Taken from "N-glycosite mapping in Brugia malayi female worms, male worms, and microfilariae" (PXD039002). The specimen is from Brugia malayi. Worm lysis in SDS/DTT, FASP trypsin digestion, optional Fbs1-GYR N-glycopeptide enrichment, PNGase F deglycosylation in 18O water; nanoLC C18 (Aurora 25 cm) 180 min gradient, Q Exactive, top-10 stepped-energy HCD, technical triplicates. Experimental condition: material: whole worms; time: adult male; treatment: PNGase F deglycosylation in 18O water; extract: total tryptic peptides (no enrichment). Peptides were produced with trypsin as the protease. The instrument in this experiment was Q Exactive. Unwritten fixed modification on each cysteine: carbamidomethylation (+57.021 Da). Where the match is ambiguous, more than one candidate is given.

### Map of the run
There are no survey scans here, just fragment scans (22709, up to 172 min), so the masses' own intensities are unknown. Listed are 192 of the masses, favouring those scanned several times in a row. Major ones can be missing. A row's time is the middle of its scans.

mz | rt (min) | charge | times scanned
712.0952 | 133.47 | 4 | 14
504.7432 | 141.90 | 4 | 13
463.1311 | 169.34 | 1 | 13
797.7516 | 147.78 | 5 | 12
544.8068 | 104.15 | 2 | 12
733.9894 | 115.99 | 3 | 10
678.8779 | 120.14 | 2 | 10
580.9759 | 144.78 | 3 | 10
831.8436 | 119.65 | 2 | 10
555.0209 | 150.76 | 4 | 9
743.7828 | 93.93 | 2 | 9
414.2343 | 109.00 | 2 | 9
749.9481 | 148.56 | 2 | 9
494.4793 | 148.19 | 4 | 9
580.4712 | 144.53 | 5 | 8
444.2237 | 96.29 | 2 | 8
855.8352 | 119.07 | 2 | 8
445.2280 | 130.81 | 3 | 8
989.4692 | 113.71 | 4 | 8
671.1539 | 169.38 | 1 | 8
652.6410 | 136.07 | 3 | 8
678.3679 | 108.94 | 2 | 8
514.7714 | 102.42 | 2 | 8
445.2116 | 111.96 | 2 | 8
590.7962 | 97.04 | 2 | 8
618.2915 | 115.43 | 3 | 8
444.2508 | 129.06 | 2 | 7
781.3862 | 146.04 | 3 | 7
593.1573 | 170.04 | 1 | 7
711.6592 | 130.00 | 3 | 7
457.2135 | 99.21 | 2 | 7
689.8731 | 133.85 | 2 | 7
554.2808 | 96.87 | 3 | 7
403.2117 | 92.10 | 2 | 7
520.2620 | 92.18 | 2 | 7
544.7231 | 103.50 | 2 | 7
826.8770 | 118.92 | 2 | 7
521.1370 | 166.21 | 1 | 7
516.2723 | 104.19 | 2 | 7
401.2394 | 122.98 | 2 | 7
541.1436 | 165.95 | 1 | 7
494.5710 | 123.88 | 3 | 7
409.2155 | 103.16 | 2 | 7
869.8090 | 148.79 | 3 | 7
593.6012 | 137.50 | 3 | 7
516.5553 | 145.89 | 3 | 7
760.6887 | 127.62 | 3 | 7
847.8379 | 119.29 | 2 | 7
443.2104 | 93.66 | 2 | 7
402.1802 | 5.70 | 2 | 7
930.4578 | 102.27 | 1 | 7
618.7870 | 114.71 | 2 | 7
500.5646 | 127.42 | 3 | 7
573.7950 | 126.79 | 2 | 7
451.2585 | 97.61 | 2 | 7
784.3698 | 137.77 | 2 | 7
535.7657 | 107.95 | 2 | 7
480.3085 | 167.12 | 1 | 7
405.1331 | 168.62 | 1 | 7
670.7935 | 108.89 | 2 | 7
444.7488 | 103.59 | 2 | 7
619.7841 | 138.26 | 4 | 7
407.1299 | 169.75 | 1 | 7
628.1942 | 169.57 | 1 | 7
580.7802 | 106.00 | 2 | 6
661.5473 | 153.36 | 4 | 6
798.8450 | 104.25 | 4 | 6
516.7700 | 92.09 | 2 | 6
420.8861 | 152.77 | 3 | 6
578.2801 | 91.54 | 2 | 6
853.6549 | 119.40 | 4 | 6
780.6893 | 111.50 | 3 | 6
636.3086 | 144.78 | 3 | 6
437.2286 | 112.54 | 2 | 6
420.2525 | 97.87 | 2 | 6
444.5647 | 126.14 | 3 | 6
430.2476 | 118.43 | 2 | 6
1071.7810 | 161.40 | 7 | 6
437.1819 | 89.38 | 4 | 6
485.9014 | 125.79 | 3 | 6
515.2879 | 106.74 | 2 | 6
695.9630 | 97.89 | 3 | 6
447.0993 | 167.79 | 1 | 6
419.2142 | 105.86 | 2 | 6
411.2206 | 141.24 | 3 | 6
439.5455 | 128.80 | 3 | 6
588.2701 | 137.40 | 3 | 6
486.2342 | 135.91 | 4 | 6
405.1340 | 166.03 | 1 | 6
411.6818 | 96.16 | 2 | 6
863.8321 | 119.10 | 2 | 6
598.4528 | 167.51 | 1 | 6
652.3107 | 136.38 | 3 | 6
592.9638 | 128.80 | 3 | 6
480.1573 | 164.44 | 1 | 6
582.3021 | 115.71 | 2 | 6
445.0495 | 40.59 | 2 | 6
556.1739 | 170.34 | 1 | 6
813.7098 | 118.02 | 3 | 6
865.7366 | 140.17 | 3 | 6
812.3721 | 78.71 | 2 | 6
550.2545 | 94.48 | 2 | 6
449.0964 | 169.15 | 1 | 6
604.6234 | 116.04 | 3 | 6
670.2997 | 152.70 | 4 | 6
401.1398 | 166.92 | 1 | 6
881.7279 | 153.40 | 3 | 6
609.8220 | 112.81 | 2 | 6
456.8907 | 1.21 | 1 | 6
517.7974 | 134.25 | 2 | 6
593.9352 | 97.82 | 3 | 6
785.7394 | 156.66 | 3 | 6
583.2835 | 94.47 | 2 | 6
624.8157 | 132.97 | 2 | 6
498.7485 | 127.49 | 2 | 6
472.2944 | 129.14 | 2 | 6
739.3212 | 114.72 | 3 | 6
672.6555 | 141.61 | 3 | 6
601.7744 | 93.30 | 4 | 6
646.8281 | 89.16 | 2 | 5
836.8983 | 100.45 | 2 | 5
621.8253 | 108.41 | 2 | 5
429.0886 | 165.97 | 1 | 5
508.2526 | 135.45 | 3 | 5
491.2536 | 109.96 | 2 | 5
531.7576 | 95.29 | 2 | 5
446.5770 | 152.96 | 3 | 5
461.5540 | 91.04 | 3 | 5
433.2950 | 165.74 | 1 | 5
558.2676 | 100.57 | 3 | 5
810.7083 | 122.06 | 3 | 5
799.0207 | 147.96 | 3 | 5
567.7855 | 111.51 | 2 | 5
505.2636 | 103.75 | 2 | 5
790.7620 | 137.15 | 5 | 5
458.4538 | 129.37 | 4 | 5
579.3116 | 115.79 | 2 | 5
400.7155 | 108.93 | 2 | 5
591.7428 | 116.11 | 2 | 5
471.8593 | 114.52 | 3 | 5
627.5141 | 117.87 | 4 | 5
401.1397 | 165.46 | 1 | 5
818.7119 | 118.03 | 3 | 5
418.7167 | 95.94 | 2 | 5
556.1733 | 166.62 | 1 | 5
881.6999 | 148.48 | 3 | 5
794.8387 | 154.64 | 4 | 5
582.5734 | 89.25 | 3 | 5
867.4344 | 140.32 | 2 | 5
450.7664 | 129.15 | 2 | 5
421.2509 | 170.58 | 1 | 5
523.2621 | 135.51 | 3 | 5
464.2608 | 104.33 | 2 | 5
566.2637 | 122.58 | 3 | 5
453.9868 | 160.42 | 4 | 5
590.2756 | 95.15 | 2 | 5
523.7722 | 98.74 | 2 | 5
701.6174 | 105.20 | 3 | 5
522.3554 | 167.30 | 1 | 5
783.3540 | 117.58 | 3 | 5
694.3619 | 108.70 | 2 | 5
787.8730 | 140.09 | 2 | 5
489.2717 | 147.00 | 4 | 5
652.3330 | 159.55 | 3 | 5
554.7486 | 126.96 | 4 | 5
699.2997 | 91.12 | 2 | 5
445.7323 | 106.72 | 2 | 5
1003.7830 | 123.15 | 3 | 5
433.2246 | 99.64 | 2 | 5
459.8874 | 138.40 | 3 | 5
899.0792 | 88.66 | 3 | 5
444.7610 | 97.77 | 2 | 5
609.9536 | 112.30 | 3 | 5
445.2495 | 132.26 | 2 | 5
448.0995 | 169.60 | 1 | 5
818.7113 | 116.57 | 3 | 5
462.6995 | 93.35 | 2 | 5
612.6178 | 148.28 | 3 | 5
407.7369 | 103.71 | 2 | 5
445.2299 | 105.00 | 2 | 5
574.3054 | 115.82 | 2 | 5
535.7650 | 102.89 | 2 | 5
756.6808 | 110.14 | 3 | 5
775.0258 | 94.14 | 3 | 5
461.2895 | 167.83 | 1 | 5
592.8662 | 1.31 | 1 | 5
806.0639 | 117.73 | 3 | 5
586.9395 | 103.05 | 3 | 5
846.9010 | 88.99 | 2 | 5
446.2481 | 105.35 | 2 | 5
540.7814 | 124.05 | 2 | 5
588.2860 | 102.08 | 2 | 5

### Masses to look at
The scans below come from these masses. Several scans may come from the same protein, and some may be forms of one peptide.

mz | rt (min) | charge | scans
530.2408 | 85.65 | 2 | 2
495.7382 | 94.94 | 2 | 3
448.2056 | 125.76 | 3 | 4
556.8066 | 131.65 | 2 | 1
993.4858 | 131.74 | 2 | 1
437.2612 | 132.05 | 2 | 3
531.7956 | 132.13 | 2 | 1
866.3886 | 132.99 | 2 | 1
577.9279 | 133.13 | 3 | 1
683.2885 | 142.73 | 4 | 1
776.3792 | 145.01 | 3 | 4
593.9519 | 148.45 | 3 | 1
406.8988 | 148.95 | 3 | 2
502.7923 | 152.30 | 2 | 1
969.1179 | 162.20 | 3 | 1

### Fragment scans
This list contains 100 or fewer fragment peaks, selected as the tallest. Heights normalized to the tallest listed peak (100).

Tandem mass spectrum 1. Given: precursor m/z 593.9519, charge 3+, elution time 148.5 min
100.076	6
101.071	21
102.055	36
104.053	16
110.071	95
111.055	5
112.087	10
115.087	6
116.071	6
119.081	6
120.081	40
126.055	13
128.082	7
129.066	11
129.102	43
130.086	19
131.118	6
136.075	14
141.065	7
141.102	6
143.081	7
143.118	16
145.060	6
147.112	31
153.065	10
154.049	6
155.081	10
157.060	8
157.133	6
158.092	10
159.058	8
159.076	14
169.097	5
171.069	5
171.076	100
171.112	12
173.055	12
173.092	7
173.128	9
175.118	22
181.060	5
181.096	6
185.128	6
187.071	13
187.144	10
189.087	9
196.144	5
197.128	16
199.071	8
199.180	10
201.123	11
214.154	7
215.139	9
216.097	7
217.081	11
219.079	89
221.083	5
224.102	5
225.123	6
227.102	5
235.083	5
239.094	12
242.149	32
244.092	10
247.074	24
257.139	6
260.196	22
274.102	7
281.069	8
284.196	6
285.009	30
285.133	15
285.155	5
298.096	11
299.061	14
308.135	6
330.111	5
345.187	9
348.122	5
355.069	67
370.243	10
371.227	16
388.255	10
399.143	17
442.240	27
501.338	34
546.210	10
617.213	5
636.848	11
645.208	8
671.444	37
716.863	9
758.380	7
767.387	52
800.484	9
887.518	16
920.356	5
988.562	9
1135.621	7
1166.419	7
Best candidate: DMTCHFTSEGILQIK
Match probability: 0.99
Interpreted peaks: imm Q (101.071) | imm E (102.055) | imm M (104.053) | imm H (110.071) | imm F (120.081) | y_1-H2O (129.102) | y_1-NH3 (130.086) | y_1 (147.112) | a_2 (219.079) | b_2 (247.074) | y_2 (260.196) | int SEG (274.102) | int GIL (284.196) | b_3-H2O (330.111) | b_3 (348.122) | y_3-H2O (370.243) | y_3-NH3 (371.227) | y_3 (388.255) | int TCH (399.143) | y_4 (501.338) | int TCHF (546.210) | a_5 (617.213) | y_11++ (636.848) | b_5 (645.208) | y_6 (671.444) | y_12++ (716.863) | y_13-H2O++ (758.380) | y_13++ (767.387) | y_7 (800.484) | y_8 (887.518) | y_9 (988.562) | y_10 (1135.621) | b_10 (1166.419)

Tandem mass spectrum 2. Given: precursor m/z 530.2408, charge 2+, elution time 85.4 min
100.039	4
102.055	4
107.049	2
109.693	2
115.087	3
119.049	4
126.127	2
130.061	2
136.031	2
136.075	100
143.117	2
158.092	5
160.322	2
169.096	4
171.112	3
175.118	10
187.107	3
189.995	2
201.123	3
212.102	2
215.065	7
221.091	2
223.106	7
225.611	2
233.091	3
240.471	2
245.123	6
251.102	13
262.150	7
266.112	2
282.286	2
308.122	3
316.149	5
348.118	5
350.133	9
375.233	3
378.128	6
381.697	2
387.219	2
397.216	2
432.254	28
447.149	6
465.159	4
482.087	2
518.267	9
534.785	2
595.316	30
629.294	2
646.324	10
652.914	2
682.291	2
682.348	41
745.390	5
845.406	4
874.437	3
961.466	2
Best candidate: (ac)-GDYSYGLSR
Match probability: 0.99
Interpreted peaks: b_1 (100.039) | imm Y (136.075) | int GL-CO (143.117) | y_1-NH3 (158.092) | int GL (171.112) | y_1 (175.118) | int LS (201.123) | b_2 (215.065) | int YG (221.091) | int YS-CO (223.106) | int YS-H2O (233.091) | y_2-NH3 (245.123) | int YS (251.102) | y_2 (262.150) | int SYG (308.122) | a_3 (350.133) | y_3 (375.233) | b_3 (378.128) | y_4 (432.254) | b_4-H2O (447.149) | b_4 (465.159) | y_5 (595.316) | y_6 (682.348) | y_7 (845.406)
Likely also present: VSEVQGTANR/2 at m/z 530.77, with b_2 (187.107) | b_3 (316.149) | y_5 (518.267) | y_6 (646.324) | y_7 (745.390) | y_8 (874.437) | y_9 (961.466)

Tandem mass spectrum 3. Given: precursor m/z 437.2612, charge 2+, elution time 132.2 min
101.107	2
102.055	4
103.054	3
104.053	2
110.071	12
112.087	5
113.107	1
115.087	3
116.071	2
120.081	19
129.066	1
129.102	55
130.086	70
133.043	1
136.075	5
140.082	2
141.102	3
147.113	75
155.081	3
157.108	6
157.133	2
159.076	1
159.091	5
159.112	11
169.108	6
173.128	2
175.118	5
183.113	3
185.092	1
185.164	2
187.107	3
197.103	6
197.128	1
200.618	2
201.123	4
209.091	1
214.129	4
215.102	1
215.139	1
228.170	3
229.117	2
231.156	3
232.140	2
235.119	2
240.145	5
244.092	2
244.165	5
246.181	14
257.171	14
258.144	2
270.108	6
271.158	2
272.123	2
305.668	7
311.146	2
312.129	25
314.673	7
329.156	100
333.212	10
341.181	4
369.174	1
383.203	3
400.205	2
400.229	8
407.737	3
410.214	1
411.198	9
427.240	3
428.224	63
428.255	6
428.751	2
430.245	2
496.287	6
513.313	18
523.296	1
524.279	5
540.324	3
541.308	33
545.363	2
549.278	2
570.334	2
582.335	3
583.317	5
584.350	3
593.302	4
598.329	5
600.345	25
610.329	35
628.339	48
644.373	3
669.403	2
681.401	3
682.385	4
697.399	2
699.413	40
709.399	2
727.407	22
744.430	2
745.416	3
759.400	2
Best candidate: RGDVISVK
Match probability: 0.99
Interpreted peaks: imm K (101.107) | imm R-NH3 (112.087) | y_1-H2O (129.102) | y_1-NH3 (130.086) | y_1 (147.113) | int SV-CO (159.112) | int IS-CO (173.128) | int IS-H2O (183.113) | int SV (187.107) | b_2-NH3 (197.103) | int IS (201.123) | b_2 (214.129) | int DV (215.102) | y_4-NH3++ (215.139) | y_2-H2O (228.170) | y_2 (246.181) | b_5++ (271.158) | int GDV (272.123) | b_6-H2O++ (305.668) | b_3-H2O (311.146) | b_3-NH3 (312.129) | b_6++ (314.673) | b_3 (329.156) | y_3 (333.212) | a_4 (400.229) | b_4-H2O (410.214) | b_4-NH3 (411.198) | b_4 (428.224) | precursor-H2O++ (428.255) | precursor-NH3++ (428.751) | a_5 (513.313) | b_5-H2O (523.296) | b_5-NH3 (524.279) | b_5 (541.308) | y_5 (545.363) | a_6 (600.345) | b_6-H2O (610.329) | b_6 (628.339) | a_7 (699.413) | b_7-H2O (709.399) | b_7 (727.407)

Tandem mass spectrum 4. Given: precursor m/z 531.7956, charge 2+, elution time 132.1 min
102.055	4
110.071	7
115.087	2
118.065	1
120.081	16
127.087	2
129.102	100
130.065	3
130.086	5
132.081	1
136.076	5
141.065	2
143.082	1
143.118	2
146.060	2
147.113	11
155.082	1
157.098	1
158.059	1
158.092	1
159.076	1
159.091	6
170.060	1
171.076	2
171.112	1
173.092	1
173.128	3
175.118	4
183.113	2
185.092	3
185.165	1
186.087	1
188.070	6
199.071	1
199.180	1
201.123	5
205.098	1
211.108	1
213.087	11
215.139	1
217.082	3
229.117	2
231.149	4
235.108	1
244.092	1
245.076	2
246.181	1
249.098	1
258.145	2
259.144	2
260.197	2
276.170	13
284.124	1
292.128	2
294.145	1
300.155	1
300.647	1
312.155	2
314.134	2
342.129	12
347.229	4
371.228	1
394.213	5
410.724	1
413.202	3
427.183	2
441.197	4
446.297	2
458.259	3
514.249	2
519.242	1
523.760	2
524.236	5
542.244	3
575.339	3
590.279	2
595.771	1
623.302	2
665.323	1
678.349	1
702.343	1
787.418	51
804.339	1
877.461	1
Best candidate: FKPDEVTVK
Match probability: 0.99
Interpreted peaks: imm E (102.055) | imm F (120.081) | y_1-H2O (129.102) | y_1-NH3 (130.086) | y_1 (147.113) | y_4-NH3++ (215.139) | y_2 (246.181) | b_2-NH3 (259.144) | b_2 (276.170) | int PDE (342.129) | y_3 (347.229) | y_7++ (394.213) | int PDEV (441.197) | y_4 (446.297) | y_8++ (458.259) | int PDEVT (542.244) | y_5 (575.339) | y_7 (787.418)

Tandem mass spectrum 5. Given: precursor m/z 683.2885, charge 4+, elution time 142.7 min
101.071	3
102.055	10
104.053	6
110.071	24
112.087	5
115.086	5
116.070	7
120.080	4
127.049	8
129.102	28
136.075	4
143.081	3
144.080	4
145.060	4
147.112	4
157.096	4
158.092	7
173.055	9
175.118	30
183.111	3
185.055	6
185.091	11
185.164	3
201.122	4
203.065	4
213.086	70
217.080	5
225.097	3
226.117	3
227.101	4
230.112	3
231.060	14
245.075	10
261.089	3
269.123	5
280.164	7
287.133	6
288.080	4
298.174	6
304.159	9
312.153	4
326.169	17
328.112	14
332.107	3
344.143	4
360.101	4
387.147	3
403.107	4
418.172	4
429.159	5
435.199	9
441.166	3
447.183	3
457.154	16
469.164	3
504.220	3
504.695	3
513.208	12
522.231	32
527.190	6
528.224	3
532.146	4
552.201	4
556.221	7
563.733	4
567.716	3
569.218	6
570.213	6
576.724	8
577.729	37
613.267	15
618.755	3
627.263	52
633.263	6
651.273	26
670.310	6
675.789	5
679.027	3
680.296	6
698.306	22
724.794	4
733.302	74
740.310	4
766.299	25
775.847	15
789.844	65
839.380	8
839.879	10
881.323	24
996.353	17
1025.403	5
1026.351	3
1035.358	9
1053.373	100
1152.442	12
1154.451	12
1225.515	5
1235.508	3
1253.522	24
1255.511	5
Best candidate: KTDESHPDDEVPDLVGDDDESMER
Match probability: 0.99
Interpreted peaks: imm E (102.055) | imm M (104.053) | imm H (110.071) | imm R-NH3 (112.087) | int VG-CO (129.102) | int GD-CO (145.060) | int VG (157.096) | y_1-NH3 (158.092) | int GD (173.055) | y_1 (175.118) | int PD-CO (185.091) | int DD-CO (203.065) | int PD (213.086) | int TD (217.080) | int SH (225.097) | int DD (231.060) | int DE (245.075) | int ME (261.089) | y_2-NH3 (287.133) | int GDD (288.080) | y_2 (304.159) | int VPD (312.153) | int EVP (326.169) | int PDD (328.112) | int DES (332.107) | int DEV (344.143) | int DDE (360.101) | int VGDD (387.147) | int GDDD (403.107) | y_3-NH3 (418.172) | y_3 (435.199) | y_7++ (441.166) | b_8-NH3++ (447.183) | int PDDE (457.154) | int DESH (469.164) | y_4-H2O (504.220) | b_9-NH3++ (504.695) | b_9++ (513.208) | y_4 (522.231) | y_9++ (527.190) | int PDDEV (556.221) | y_10-H2O++ (567.716) | b_10-NH3++ (569.218) | y_10++ (576.724) | b_10++ (577.729) | b_11-NH3++ (618.755) | b_11++ (627.263) | y_11++ (633.263) | y_5 (651.273) | a_6 (670.310) | b_12++ (675.789) | precursor-NH3++++ (679.027) | b_6-H2O (680.296) | b_6 (698.306) | b_13-NH3++ (724.794) | b_13++ (733.302) | y_6 (766.299) | b_14++ (789.844) | b_15++ (839.380) | b_15++ isotope (839.879) | y_7 (881.323) | y_8 (996.353) | b_9 (1025.403) | y_9-H2O (1035.358) | y_9 (1053.373) | y_10 (1152.442) | b_10 (1154.451) | b_11-H2O (1235.508) | b_11 (1253.522)

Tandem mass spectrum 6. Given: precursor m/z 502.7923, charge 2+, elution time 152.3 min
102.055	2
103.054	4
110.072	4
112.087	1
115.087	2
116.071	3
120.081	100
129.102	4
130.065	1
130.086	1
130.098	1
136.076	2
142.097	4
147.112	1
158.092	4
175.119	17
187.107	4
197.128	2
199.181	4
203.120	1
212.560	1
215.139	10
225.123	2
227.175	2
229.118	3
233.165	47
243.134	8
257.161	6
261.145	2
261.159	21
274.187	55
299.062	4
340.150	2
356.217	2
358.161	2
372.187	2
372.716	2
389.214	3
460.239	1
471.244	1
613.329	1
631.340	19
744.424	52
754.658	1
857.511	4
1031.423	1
Best candidate: FLLELDVR
Match probability: 0.99
Interpreted peaks: imm E (102.055) | imm R-NH3 (112.087) | imm F (120.081) | y_1-NH3 (158.092) | y_1 (175.119) | int LL-CO (199.181) | int LE-CO (215.139) | int LE-H2O (225.123) | int LL (227.175) | int LD (229.118) | a_2 (233.165) | int LE (243.134) | y_2-NH3 (257.161) | b_2 (261.159) | y_2 (274.187) | int ELD-H2O (340.150) | int LLE (356.217) | int ELD (358.161) | y_3-NH3 (372.187) | y_6++ (372.716) | y_3 (389.214) | int LELD (471.244) | y_5-H2O (613.329) | y_5 (631.340) | y_6 (744.424) | y_7 (857.511)

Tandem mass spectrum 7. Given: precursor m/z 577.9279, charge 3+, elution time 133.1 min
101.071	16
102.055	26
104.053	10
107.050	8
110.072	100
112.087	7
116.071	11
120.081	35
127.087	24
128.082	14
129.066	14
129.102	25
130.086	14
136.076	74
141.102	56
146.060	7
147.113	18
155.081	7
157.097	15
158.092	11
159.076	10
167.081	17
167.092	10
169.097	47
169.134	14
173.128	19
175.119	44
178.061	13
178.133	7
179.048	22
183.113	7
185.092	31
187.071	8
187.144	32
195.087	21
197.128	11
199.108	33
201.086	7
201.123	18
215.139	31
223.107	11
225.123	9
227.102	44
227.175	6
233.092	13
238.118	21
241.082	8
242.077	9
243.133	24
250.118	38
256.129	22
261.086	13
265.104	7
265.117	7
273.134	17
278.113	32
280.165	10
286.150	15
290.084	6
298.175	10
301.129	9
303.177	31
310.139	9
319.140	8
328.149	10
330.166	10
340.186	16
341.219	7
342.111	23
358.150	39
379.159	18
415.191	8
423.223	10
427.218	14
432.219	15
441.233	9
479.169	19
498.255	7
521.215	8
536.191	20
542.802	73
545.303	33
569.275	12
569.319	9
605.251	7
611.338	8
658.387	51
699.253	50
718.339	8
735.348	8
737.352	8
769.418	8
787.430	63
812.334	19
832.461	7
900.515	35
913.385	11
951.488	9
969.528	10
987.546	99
Best candidate: NYTPEITTLYGHYC
Match probability: 0.99
Interpreted peaks: imm E (102.055) | imm H (110.072) | imm Y (136.076) | y_1 (179.048) | a_2 (250.118) | b_2-NH3 (261.086) | b_2 (278.113) | int TPE-H2O (310.139) | int TPE (328.149) | int PEI (340.186) | y_2 (342.111) | int YGH (358.150) | b_3 (379.159) | int TPEI (441.233) | y_3 (479.169) | int YGHY (521.215) | y_4 (536.191) | b_5 (605.251) | y_5 (699.253) | b_6 (718.339) | y_6 (812.334) | y_7 (913.385)
Likely also present: APSLEILEQR/2 at m/z 578.32, with b_2 (169.097) | y_1 (175.119) | b_3 (256.129) | y_2 (303.177) | y_3 (432.219) | b_5 (498.255) | y_4 (545.303) | b_6 (611.338) | y_5 (658.387) | y_6 (787.430) | y_7 (900.515) | y_8 (987.546)

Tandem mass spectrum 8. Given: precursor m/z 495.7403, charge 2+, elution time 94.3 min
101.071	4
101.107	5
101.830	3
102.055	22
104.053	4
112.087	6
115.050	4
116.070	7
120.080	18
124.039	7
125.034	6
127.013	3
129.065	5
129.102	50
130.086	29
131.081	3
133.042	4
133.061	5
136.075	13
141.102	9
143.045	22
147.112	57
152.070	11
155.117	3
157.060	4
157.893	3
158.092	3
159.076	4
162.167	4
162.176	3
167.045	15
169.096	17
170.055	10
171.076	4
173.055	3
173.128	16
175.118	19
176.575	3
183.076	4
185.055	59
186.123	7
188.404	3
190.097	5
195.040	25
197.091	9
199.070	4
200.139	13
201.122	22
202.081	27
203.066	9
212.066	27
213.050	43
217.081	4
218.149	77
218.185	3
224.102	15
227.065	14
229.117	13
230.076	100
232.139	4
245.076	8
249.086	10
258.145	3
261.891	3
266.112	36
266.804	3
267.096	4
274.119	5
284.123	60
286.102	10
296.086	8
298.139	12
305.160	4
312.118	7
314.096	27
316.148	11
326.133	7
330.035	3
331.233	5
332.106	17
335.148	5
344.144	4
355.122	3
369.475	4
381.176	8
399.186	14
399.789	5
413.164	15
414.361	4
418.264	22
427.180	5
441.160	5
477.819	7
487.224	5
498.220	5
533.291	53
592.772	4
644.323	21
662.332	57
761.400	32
Best candidate: DNVEDSIAK
Match probability: 0.99
Interpreted peaks: imm K (101.107) | imm E (102.055) | y_1-H2O (129.102) | y_1-NH3 (130.086) | y_1 (147.112) | int DS-H2O (185.055) | y_2-H2O (200.139) | y_2-NH3 (201.122) | a_2 (202.081) | int DS (203.066) | b_2-H2O (212.066) | b_2-NH3 (213.050) | int ED-CO (217.081) | y_2 (218.149) | int ED-H2O (227.065) | int VE (229.117) | b_2 (230.076) | int ED (245.076) | y_5-H2O++ (258.145) | int DSI-H2O (298.139) | b_3-NH3 (312.118) | int EDS-H2O (314.096) | int DSI (316.148) | int VED-H2O (326.133) | y_3 (331.233) | int EDS (332.106) | int VED (344.144) | y_4 (418.264) | b_4-NH3 (441.160) | precursor-NH3++ (487.224) | y_5 (533.291) | y_6-H2O (644.323) | y_6 (662.332) | y_7 (761.400)

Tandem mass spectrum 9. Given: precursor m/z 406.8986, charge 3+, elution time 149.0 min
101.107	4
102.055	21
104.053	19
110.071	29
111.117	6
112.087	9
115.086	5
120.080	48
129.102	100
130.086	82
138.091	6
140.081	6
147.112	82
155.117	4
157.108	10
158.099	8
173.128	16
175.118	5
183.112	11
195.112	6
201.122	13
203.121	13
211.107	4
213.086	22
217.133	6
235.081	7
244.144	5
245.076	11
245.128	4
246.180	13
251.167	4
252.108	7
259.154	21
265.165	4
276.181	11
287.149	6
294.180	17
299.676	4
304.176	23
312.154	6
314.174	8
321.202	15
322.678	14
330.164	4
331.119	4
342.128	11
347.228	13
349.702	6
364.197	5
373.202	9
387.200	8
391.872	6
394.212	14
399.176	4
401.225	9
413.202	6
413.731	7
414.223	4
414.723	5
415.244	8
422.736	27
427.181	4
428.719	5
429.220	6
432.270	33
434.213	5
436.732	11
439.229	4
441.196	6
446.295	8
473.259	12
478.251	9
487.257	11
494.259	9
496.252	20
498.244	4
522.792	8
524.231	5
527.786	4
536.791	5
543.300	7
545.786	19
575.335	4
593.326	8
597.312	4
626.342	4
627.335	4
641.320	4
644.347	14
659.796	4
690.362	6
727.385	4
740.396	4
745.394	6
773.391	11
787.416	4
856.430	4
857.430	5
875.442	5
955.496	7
Relative to scan 4, this peptide measures about 156.10 Da heavier. Recurring here: scan 4's y_1, y_2, y_3, y_4, y_5, y_7 and y_7++. Shifted by that mass: that scan's b_2 to 432.270 (b_3 here).
Best candidate: RFKPDEVTVK
Match probability: 0.99
Interpreted peaks: imm K (101.107) | imm E (102.055) | imm R-NH3 (112.087) | imm F (120.080) | y_1-H2O (129.102) | y_1-NH3 (130.086) | y_1 (147.112) | int VT-CO (173.128) | int VT-H2O (183.112) | int VT (201.122) | int PD (213.086) | int DE (245.076) | y_2 (246.180) | b_4++ (265.165) | a_2 (276.181) | b_2-NH3 (287.149) | b_2 (304.176) | int EVT-H2O (312.154) | b_5++ (322.678) | int EVT (330.164) | int PDE (342.128) | y_3 (347.228) | b_6++ (387.200) | y_7++ (394.212) | precursor-NH3+++ (401.225) | b_3-NH3 (415.244) | b_3 (432.270) | b_7++ (436.732) | int PDEV (441.196) | y_4 (446.295) | b_8-H2O++ (478.251) | b_8++ (487.257) | y_9-H2O++ (522.792) | b_9-H2O++ (527.786) | b_9++ (536.791) | y_5 (575.335) | b_5-H2O (626.342) | b_5 (644.347) | y_6 (690.362) | a_6 (745.394) | b_6 (773.391) | y_7 (787.416) | b_8-H2O (955.496)

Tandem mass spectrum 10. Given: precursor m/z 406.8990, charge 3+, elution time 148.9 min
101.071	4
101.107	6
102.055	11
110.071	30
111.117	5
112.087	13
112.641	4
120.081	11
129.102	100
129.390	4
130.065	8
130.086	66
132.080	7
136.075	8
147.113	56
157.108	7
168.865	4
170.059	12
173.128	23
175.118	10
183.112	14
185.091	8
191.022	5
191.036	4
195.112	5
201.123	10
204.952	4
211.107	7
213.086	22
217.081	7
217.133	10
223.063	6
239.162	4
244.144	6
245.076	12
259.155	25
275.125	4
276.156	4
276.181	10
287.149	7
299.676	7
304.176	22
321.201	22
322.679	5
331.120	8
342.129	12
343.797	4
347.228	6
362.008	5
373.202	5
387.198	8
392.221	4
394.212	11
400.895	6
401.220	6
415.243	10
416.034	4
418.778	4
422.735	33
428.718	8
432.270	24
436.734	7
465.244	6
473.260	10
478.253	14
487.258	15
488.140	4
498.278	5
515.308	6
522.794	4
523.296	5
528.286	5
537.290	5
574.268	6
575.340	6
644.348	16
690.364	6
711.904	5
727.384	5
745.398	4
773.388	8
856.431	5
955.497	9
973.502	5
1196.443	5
Same precursor as scan 9 and at about the same time. Shared peaks include that scan's b_6++, b_7++, b_8++, y_1, y_3, y_5, y_6 and y_7++.
Best candidate: RFKPDEVTVK
Match probability: 0.99
Interpreted peaks: imm K (101.107) | imm E (102.055) | imm R-NH3 (112.087) | imm F (120.081) | y_1-H2O (129.102) | y_1-NH3 (130.086) | y_1 (147.113) | a_2 (276.181) | b_2-NH3 (287.149) | b_2 (304.176) | b_5++ (322.679) | int PDE (342.129) | y_3 (347.228) | b_6++ (387.198) | y_7++ (394.212) | precursor-H2O+++ (400.895) | precursor-NH3+++ (401.220) | b_3-NH3 (415.243) | b_3 (432.270) | b_7++ (436.734) | b_8-H2O++ (478.253) | b_8++ (487.258) | y_9-H2O++ (522.794) | y_5 (575.340) | b_5 (644.348) | y_6 (690.364) | a_6 (745.398) | b_6 (773.388) | b_8-H2O (955.497) | b_8 (973.502)

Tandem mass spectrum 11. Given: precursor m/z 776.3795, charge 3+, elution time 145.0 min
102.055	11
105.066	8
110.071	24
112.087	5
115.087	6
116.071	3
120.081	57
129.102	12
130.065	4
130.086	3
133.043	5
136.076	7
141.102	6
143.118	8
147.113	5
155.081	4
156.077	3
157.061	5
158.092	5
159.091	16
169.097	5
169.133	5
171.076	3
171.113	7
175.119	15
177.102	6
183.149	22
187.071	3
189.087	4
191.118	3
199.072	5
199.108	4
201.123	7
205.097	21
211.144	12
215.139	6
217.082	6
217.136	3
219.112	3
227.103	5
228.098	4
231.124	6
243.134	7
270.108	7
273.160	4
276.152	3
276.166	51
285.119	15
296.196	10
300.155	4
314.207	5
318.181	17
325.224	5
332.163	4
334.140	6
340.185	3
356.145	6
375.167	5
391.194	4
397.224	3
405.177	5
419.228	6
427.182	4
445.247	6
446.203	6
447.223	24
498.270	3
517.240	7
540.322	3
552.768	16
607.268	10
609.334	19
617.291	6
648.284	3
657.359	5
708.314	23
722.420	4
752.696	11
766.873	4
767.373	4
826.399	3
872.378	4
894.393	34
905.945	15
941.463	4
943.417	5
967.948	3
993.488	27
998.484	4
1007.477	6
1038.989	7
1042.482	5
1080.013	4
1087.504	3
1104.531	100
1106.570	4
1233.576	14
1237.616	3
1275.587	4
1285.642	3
Best candidate: APYNAPEEAVFADTEIPVKHE
Match probability: 0.99
Interpreted peaks: imm E (102.055) | imm H (110.071) | imm F (120.081) | imm Y (136.076) | a_2 (141.102) | b_2 (169.097) | y_2 (285.119) | int EAV (300.155) | int AVF (318.181) | int PVK (325.224) | b_3 (332.163) | int FAD (334.140) | int EIP (340.185) | int PEE (356.145) | int PYN (375.167) | int APEE (427.182) | b_4 (446.203) | int EAVF (447.223) | b_5 (517.240) | y_5 (609.334) | y_6 (722.420) | y_20+++ (752.696) | b_8 (872.378) | y_16++ (905.945) | y_17++ (941.463) | b_9 (943.417) | y_18++ (998.484) | b_10 (1042.482) | y_19++ (1080.013) | y_11 (1285.642)

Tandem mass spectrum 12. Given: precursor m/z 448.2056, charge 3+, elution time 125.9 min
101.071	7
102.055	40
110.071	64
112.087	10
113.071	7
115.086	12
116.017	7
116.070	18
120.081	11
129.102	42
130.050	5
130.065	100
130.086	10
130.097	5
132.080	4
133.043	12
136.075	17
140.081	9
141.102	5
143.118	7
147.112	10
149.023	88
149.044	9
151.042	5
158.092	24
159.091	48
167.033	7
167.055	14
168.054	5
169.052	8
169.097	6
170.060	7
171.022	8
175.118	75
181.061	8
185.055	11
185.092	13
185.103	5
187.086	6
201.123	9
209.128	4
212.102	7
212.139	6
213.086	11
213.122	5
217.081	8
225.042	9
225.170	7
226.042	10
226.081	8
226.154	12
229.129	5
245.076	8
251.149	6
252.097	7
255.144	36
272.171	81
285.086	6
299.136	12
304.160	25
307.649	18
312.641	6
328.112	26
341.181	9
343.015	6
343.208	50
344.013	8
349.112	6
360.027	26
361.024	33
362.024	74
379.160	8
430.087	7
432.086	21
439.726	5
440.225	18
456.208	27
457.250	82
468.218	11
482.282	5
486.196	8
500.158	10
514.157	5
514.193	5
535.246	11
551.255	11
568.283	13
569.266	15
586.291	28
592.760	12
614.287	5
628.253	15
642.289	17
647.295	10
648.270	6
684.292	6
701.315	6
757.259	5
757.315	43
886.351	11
Best candidate: KPDDWDENAPR
Match probability: 0.99
Interpreted peaks: imm E (102.055) | imm R-NH3 (112.087) | y_1-NH3 (158.092) | imm W (159.091) | y_1 (175.118) | b_2-NH3 (209.128) | b_2 (226.154) | y_4++ (229.129) | y_2-NH3 (255.144) | y_2 (272.171) | b_5-H2O++ (312.641) | int PDD (328.112) | b_3 (341.181) | y_3 (343.208) | b_6++ (379.160) | y_4-NH3 (440.225) | b_4 (456.208) | y_4 (457.250) | int PDDW (514.193) | y_5-H2O (568.283) | y_5-NH3 (569.266) | y_5 (586.291) | a_5 (614.287) | b_5 (642.289) | y_6-NH3 (684.292) | y_6 (701.315) | b_6 (757.315) | b_7 (886.351)

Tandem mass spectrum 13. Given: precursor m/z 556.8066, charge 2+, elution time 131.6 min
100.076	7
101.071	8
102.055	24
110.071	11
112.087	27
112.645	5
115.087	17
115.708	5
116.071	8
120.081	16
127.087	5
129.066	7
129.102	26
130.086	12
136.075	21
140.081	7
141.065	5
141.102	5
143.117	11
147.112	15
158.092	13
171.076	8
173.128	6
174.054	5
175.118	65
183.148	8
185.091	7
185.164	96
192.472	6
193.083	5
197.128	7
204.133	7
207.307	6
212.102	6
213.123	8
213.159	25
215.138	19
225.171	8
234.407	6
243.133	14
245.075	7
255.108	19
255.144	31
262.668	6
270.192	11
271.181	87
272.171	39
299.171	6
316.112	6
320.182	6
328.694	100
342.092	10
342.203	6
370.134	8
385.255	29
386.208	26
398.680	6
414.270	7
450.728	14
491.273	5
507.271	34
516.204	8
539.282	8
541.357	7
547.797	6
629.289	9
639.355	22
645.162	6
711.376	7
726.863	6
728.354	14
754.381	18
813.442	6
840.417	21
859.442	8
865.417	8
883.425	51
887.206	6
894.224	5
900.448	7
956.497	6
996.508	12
Best candidate: VIEDDRLPR
Match probability: 0.99
Interpreted peaks: imm E (102.055) | imm R-NH3 (112.087) | y_1-NH3 (158.092) | y_1 (175.118) | a_2 (185.164) | b_2 (213.159) | int IE-CO (215.138) | int IE (243.133) | int ED (245.075) | y_2-NH3 (255.144) | y_4-NH3++ (262.668) | int RL (270.192) | y_4++ (271.181) | y_2 (272.171) | y_5-NH3++ (320.182) | y_5++ (328.694) | b_3 (342.203) | y_3 (385.255) | y_6++ (386.208) | y_7++ (450.728) | y_8++ (507.271) | int EDDR (516.204) | y_4 (541.357) | precursor-H2O++ (547.797) | y_5-NH3 (639.355) | b_6 (728.354) | y_6-NH3 (754.381) | y_7-NH3 (883.425) | y_7 (900.448) | y_8-NH3 (996.508)

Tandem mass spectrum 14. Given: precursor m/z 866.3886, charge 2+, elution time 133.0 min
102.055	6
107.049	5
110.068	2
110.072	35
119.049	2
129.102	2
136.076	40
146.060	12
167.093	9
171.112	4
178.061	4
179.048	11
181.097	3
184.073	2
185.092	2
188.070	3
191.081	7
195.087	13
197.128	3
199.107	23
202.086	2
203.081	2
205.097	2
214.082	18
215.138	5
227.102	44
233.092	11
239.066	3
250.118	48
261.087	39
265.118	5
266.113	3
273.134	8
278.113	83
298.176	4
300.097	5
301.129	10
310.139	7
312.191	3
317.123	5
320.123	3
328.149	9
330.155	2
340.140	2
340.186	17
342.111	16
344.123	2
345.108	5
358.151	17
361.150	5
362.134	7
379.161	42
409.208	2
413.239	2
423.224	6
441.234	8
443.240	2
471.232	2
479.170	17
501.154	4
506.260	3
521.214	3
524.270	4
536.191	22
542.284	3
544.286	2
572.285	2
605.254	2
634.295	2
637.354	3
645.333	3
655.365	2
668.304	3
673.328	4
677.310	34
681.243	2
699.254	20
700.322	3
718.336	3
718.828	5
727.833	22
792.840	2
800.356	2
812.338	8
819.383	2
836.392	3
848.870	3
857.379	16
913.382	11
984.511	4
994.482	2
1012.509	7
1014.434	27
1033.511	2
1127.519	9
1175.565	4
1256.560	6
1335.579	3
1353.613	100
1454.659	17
The same neutral mass as scan 7, in a different charge state and at about the same time. Recurring here: scan 7's b_6, y_1, y_2, y_3, y_4, y_5, y_6 and y_7.
Best candidate: NYTPEITTLYGHYC
Match probability: 0.99
Interpreted peaks: imm E (102.055) | imm H (110.072) | imm Y (136.076) | int GH-CO (167.093) | int TP-CO (171.112) | y_1 (179.048) | int TP-H2O (181.097) | int GH (195.087) | int IT-H2O (197.128) | int TP (199.107) | int IT (215.138) | int PE (227.102) | a_2 (250.118) | b_2-NH3 (261.087) | int YT (265.118) | int HY-CO (273.134) | b_2 (278.113) | int HY (301.129) | int TPE-H2O (310.139) | int TPE (328.149) | int PEI (340.186) | y_2 (342.111) | int YGH (358.151) | b_3-H2O (361.150) | b_3-NH3 (362.134) | b_3 (379.161) | int TPEI (441.234) | int LYGH (471.232) | y_3 (479.170) | int YGHY (521.214) | y_4 (536.191) | int PEITT (542.284) | b_5 (605.254) | int PEITTL (655.365) | y_11-H2O++ (668.304) | y_11++ (677.310) | y_5 (699.254) | b_6-H2O (700.322) | b_6 (718.336) | y_12-H2O++ (718.828) | y_12++ (727.833) | y_13-H2O++ (800.356) | y_6 (812.338) | b_7 (819.383) | precursor-H2O++ (857.379) | y_7 (913.382) | y_8 (1014.434) | b_9 (1033.511) | y_9 (1127.519) | y_10 (1256.560) | y_11 (1353.613) | y_12 (1454.659)

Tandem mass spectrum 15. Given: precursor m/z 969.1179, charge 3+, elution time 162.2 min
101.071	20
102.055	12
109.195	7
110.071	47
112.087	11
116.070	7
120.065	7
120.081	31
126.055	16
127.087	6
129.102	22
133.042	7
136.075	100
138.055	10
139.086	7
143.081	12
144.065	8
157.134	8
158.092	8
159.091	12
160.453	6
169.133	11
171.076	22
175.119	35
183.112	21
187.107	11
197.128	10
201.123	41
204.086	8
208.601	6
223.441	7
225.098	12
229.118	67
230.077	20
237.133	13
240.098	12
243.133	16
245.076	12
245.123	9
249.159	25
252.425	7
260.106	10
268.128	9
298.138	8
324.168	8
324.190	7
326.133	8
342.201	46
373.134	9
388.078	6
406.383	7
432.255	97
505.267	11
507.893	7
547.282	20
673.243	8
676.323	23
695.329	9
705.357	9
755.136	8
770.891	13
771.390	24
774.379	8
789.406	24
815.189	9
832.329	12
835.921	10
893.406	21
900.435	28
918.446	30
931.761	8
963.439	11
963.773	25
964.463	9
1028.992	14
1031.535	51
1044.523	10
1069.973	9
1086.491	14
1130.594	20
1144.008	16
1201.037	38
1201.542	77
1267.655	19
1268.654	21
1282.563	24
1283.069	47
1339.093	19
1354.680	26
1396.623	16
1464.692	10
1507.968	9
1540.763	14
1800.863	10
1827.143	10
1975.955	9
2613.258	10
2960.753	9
Best candidate: IDLYNDDEQMQWSHVIELEDGLSR
Match probability: 0.99
Interpreted peaks: imm Q (101.071) | imm E (102.055) | imm H (110.071) | imm R-NH3 (112.087) | imm Y (136.075) | y_1-NH3 (158.092) | imm W (159.091) | y_1 (175.119) | a_2 (201.123) | int SH (225.098) | b_2 (229.118) | int ND (230.077) | int HV (237.133) | int IE (243.133) | int DE (245.076) | y_2-NH3 (245.123) | int QM (260.106) | int SHV (324.168) | b_3-H2O (324.190) | b_3 (342.201) | int DEQ (373.134) | y_4 (432.255) | b_4 (505.267) | y_5 (547.282) | y_6 (676.323) | y_13++ (770.891) | y_7-H2O (771.390) | y_7 (789.406) | b_7-NH3 (832.329) | y_15++ (900.435) | y_8 (918.446) | precursor-NH3+++ (963.439) | precursor-NH3+++ isotope (963.773) | y_16++ (964.463) | y_17++ (1028.992) | y_9 (1031.535) | y_18++ (1086.491) | y_10 (1130.594) | y_19++ (1144.008) | y_20++ (1201.037) | y_20++ isotope (1201.542) | y_11 (1267.655) | y_11 isotope (1268.654) | y_21++ (1282.563) | y_21++ isotope (1283.069) | y_22++ (1339.093) | y_12 (1354.680) | y_23++ (1396.623) | y_13 (1540.763)

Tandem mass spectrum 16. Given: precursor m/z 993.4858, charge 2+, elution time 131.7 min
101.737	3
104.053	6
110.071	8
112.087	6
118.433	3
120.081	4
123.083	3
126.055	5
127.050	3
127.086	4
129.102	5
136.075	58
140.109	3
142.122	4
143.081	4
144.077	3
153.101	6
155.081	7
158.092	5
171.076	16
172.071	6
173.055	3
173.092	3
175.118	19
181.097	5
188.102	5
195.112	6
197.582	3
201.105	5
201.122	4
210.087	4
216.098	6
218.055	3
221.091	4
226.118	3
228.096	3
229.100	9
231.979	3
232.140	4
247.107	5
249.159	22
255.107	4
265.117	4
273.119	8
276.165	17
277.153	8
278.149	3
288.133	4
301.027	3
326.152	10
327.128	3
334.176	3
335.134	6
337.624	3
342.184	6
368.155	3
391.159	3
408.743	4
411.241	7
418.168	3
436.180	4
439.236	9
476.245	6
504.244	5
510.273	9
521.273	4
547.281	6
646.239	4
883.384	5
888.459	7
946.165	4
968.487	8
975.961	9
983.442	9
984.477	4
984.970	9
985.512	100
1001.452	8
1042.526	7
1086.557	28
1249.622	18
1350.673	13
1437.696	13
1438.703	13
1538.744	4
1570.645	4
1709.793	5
Best candidate: IYGNTSTYTPPMLAAETR
Match probability: 0.99
Interpreted peaks: imm M (104.053) | imm R-NH3 (112.087) | imm Y (136.075) | int AA (143.081) | int GN-CO (144.077) | y_1-NH3 (158.092) | int GN (172.071) | y_1 (175.118) | int NT-CO (188.102) | int PP (195.112) | int PM-CO (201.105) | int NT (216.098) | int YG (221.091) | int PM (229.100) | int TY-H2O (247.107) | a_2 (249.159) | int GNT-H2O (255.107) | int TY (265.117) | int GNT (273.119) | y_2 (276.165) | b_2 (277.153) | int PPM (326.152) | b_3 (334.176) | int YGN (335.134) | int PML (342.184) | int YGNT (436.180) | int PPML (439.236) | y_4 (476.245) | int PPMLA (510.273) | y_5 (547.281) | b_8-NH3 (883.384) | y_8 (888.459) | y_9-NH3 (968.487) | b_9-H2O (983.442) | precursor-H2O++ (984.477) | precursor-NH3++ (984.970) | y_9 (985.512) | b_9 (1001.452) | y_10 (1086.557) | y_11 (1249.622) | y_12 (1350.673) | y_13 (1437.696) | y_13 isotope (1438.703) | y_14 (1538.744) | y_16 (1709.793)

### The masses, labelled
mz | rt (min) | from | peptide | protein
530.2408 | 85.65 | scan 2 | (ac)-GDYSYGLSR | Bm5388, isoform a (A0A0K0JIQ0)
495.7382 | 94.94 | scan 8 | DNVEDSIAK | bma-cnx-1
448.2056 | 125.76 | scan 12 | KPDDWDENAPR | bma-cnx-1
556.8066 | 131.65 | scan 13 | VIEDDRLPR | Uncharacterized protein (A0A4E9F2F3)
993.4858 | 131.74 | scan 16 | IYGNTSTYTPPMLAAETR | Uncharacterized protein (A0A4E9F2F3)
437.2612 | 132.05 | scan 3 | RGDVISVK | bma-pyp-1
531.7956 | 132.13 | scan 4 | FKPDEVTVK | Bm8701 (A0A0H5S1Y9)
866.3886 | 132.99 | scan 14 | NYTPEITTLYGHYC | Bm5388, isoform a (A0A0K0JIQ0)
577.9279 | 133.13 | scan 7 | NYTPEITTLYGHYC | Bm5388, isoform a (A0A0K0JIQ0)
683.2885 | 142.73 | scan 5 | KTDESHPDDEVPDLVGDDDESMER | bma-cnx-1
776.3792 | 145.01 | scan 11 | APYNAPEEAVFADTEIPVKHE | Bm8701 (A0A0H5S1Y9)
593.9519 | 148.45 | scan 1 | DMTCHFTSEGILQIK | Bm8701 (A0A0H5S1Y9)
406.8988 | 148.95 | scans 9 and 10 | RFKPDEVTVK | Bm8701 (A0A0H5S1Y9)
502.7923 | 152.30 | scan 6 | FLLELDVR | Bm8701 (A0A0H5S1Y9)
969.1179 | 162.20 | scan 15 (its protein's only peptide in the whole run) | IDLYNDDEQMQWSHVIELEDGLSR | Bma-npp-9 (rests on one peptide)

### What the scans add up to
- Scans 1, 4, 6, 9, 10 and 11: 5 peptides of Bm8701 (Bm8701, A0A0H5S1Y9). These scans cover residues 99-116 and 153-188 of its 188 residues.
- Scans 2, 7 and 14: 2 peptides of Bm5388, isoform a (Bm1_36960, A0A0K0JIQ0). These scans cover residues 2-10 and 141-154 of its 154 residues.
- Scans 5, 8 and 12: 3 peptides of BMA-CNX-1, isoform a (bma-cnx-1, A0A0H5SQ26). These scans cover residues 96-104, 304-314 and 526-549 of its 606 residues.
- Scans 13 and 16: 2 peptides of Uncharacterized protein (Bm7614, A0A4E9F2F3). These scans cover residues 57-65 and 129-146 of its 223 residues.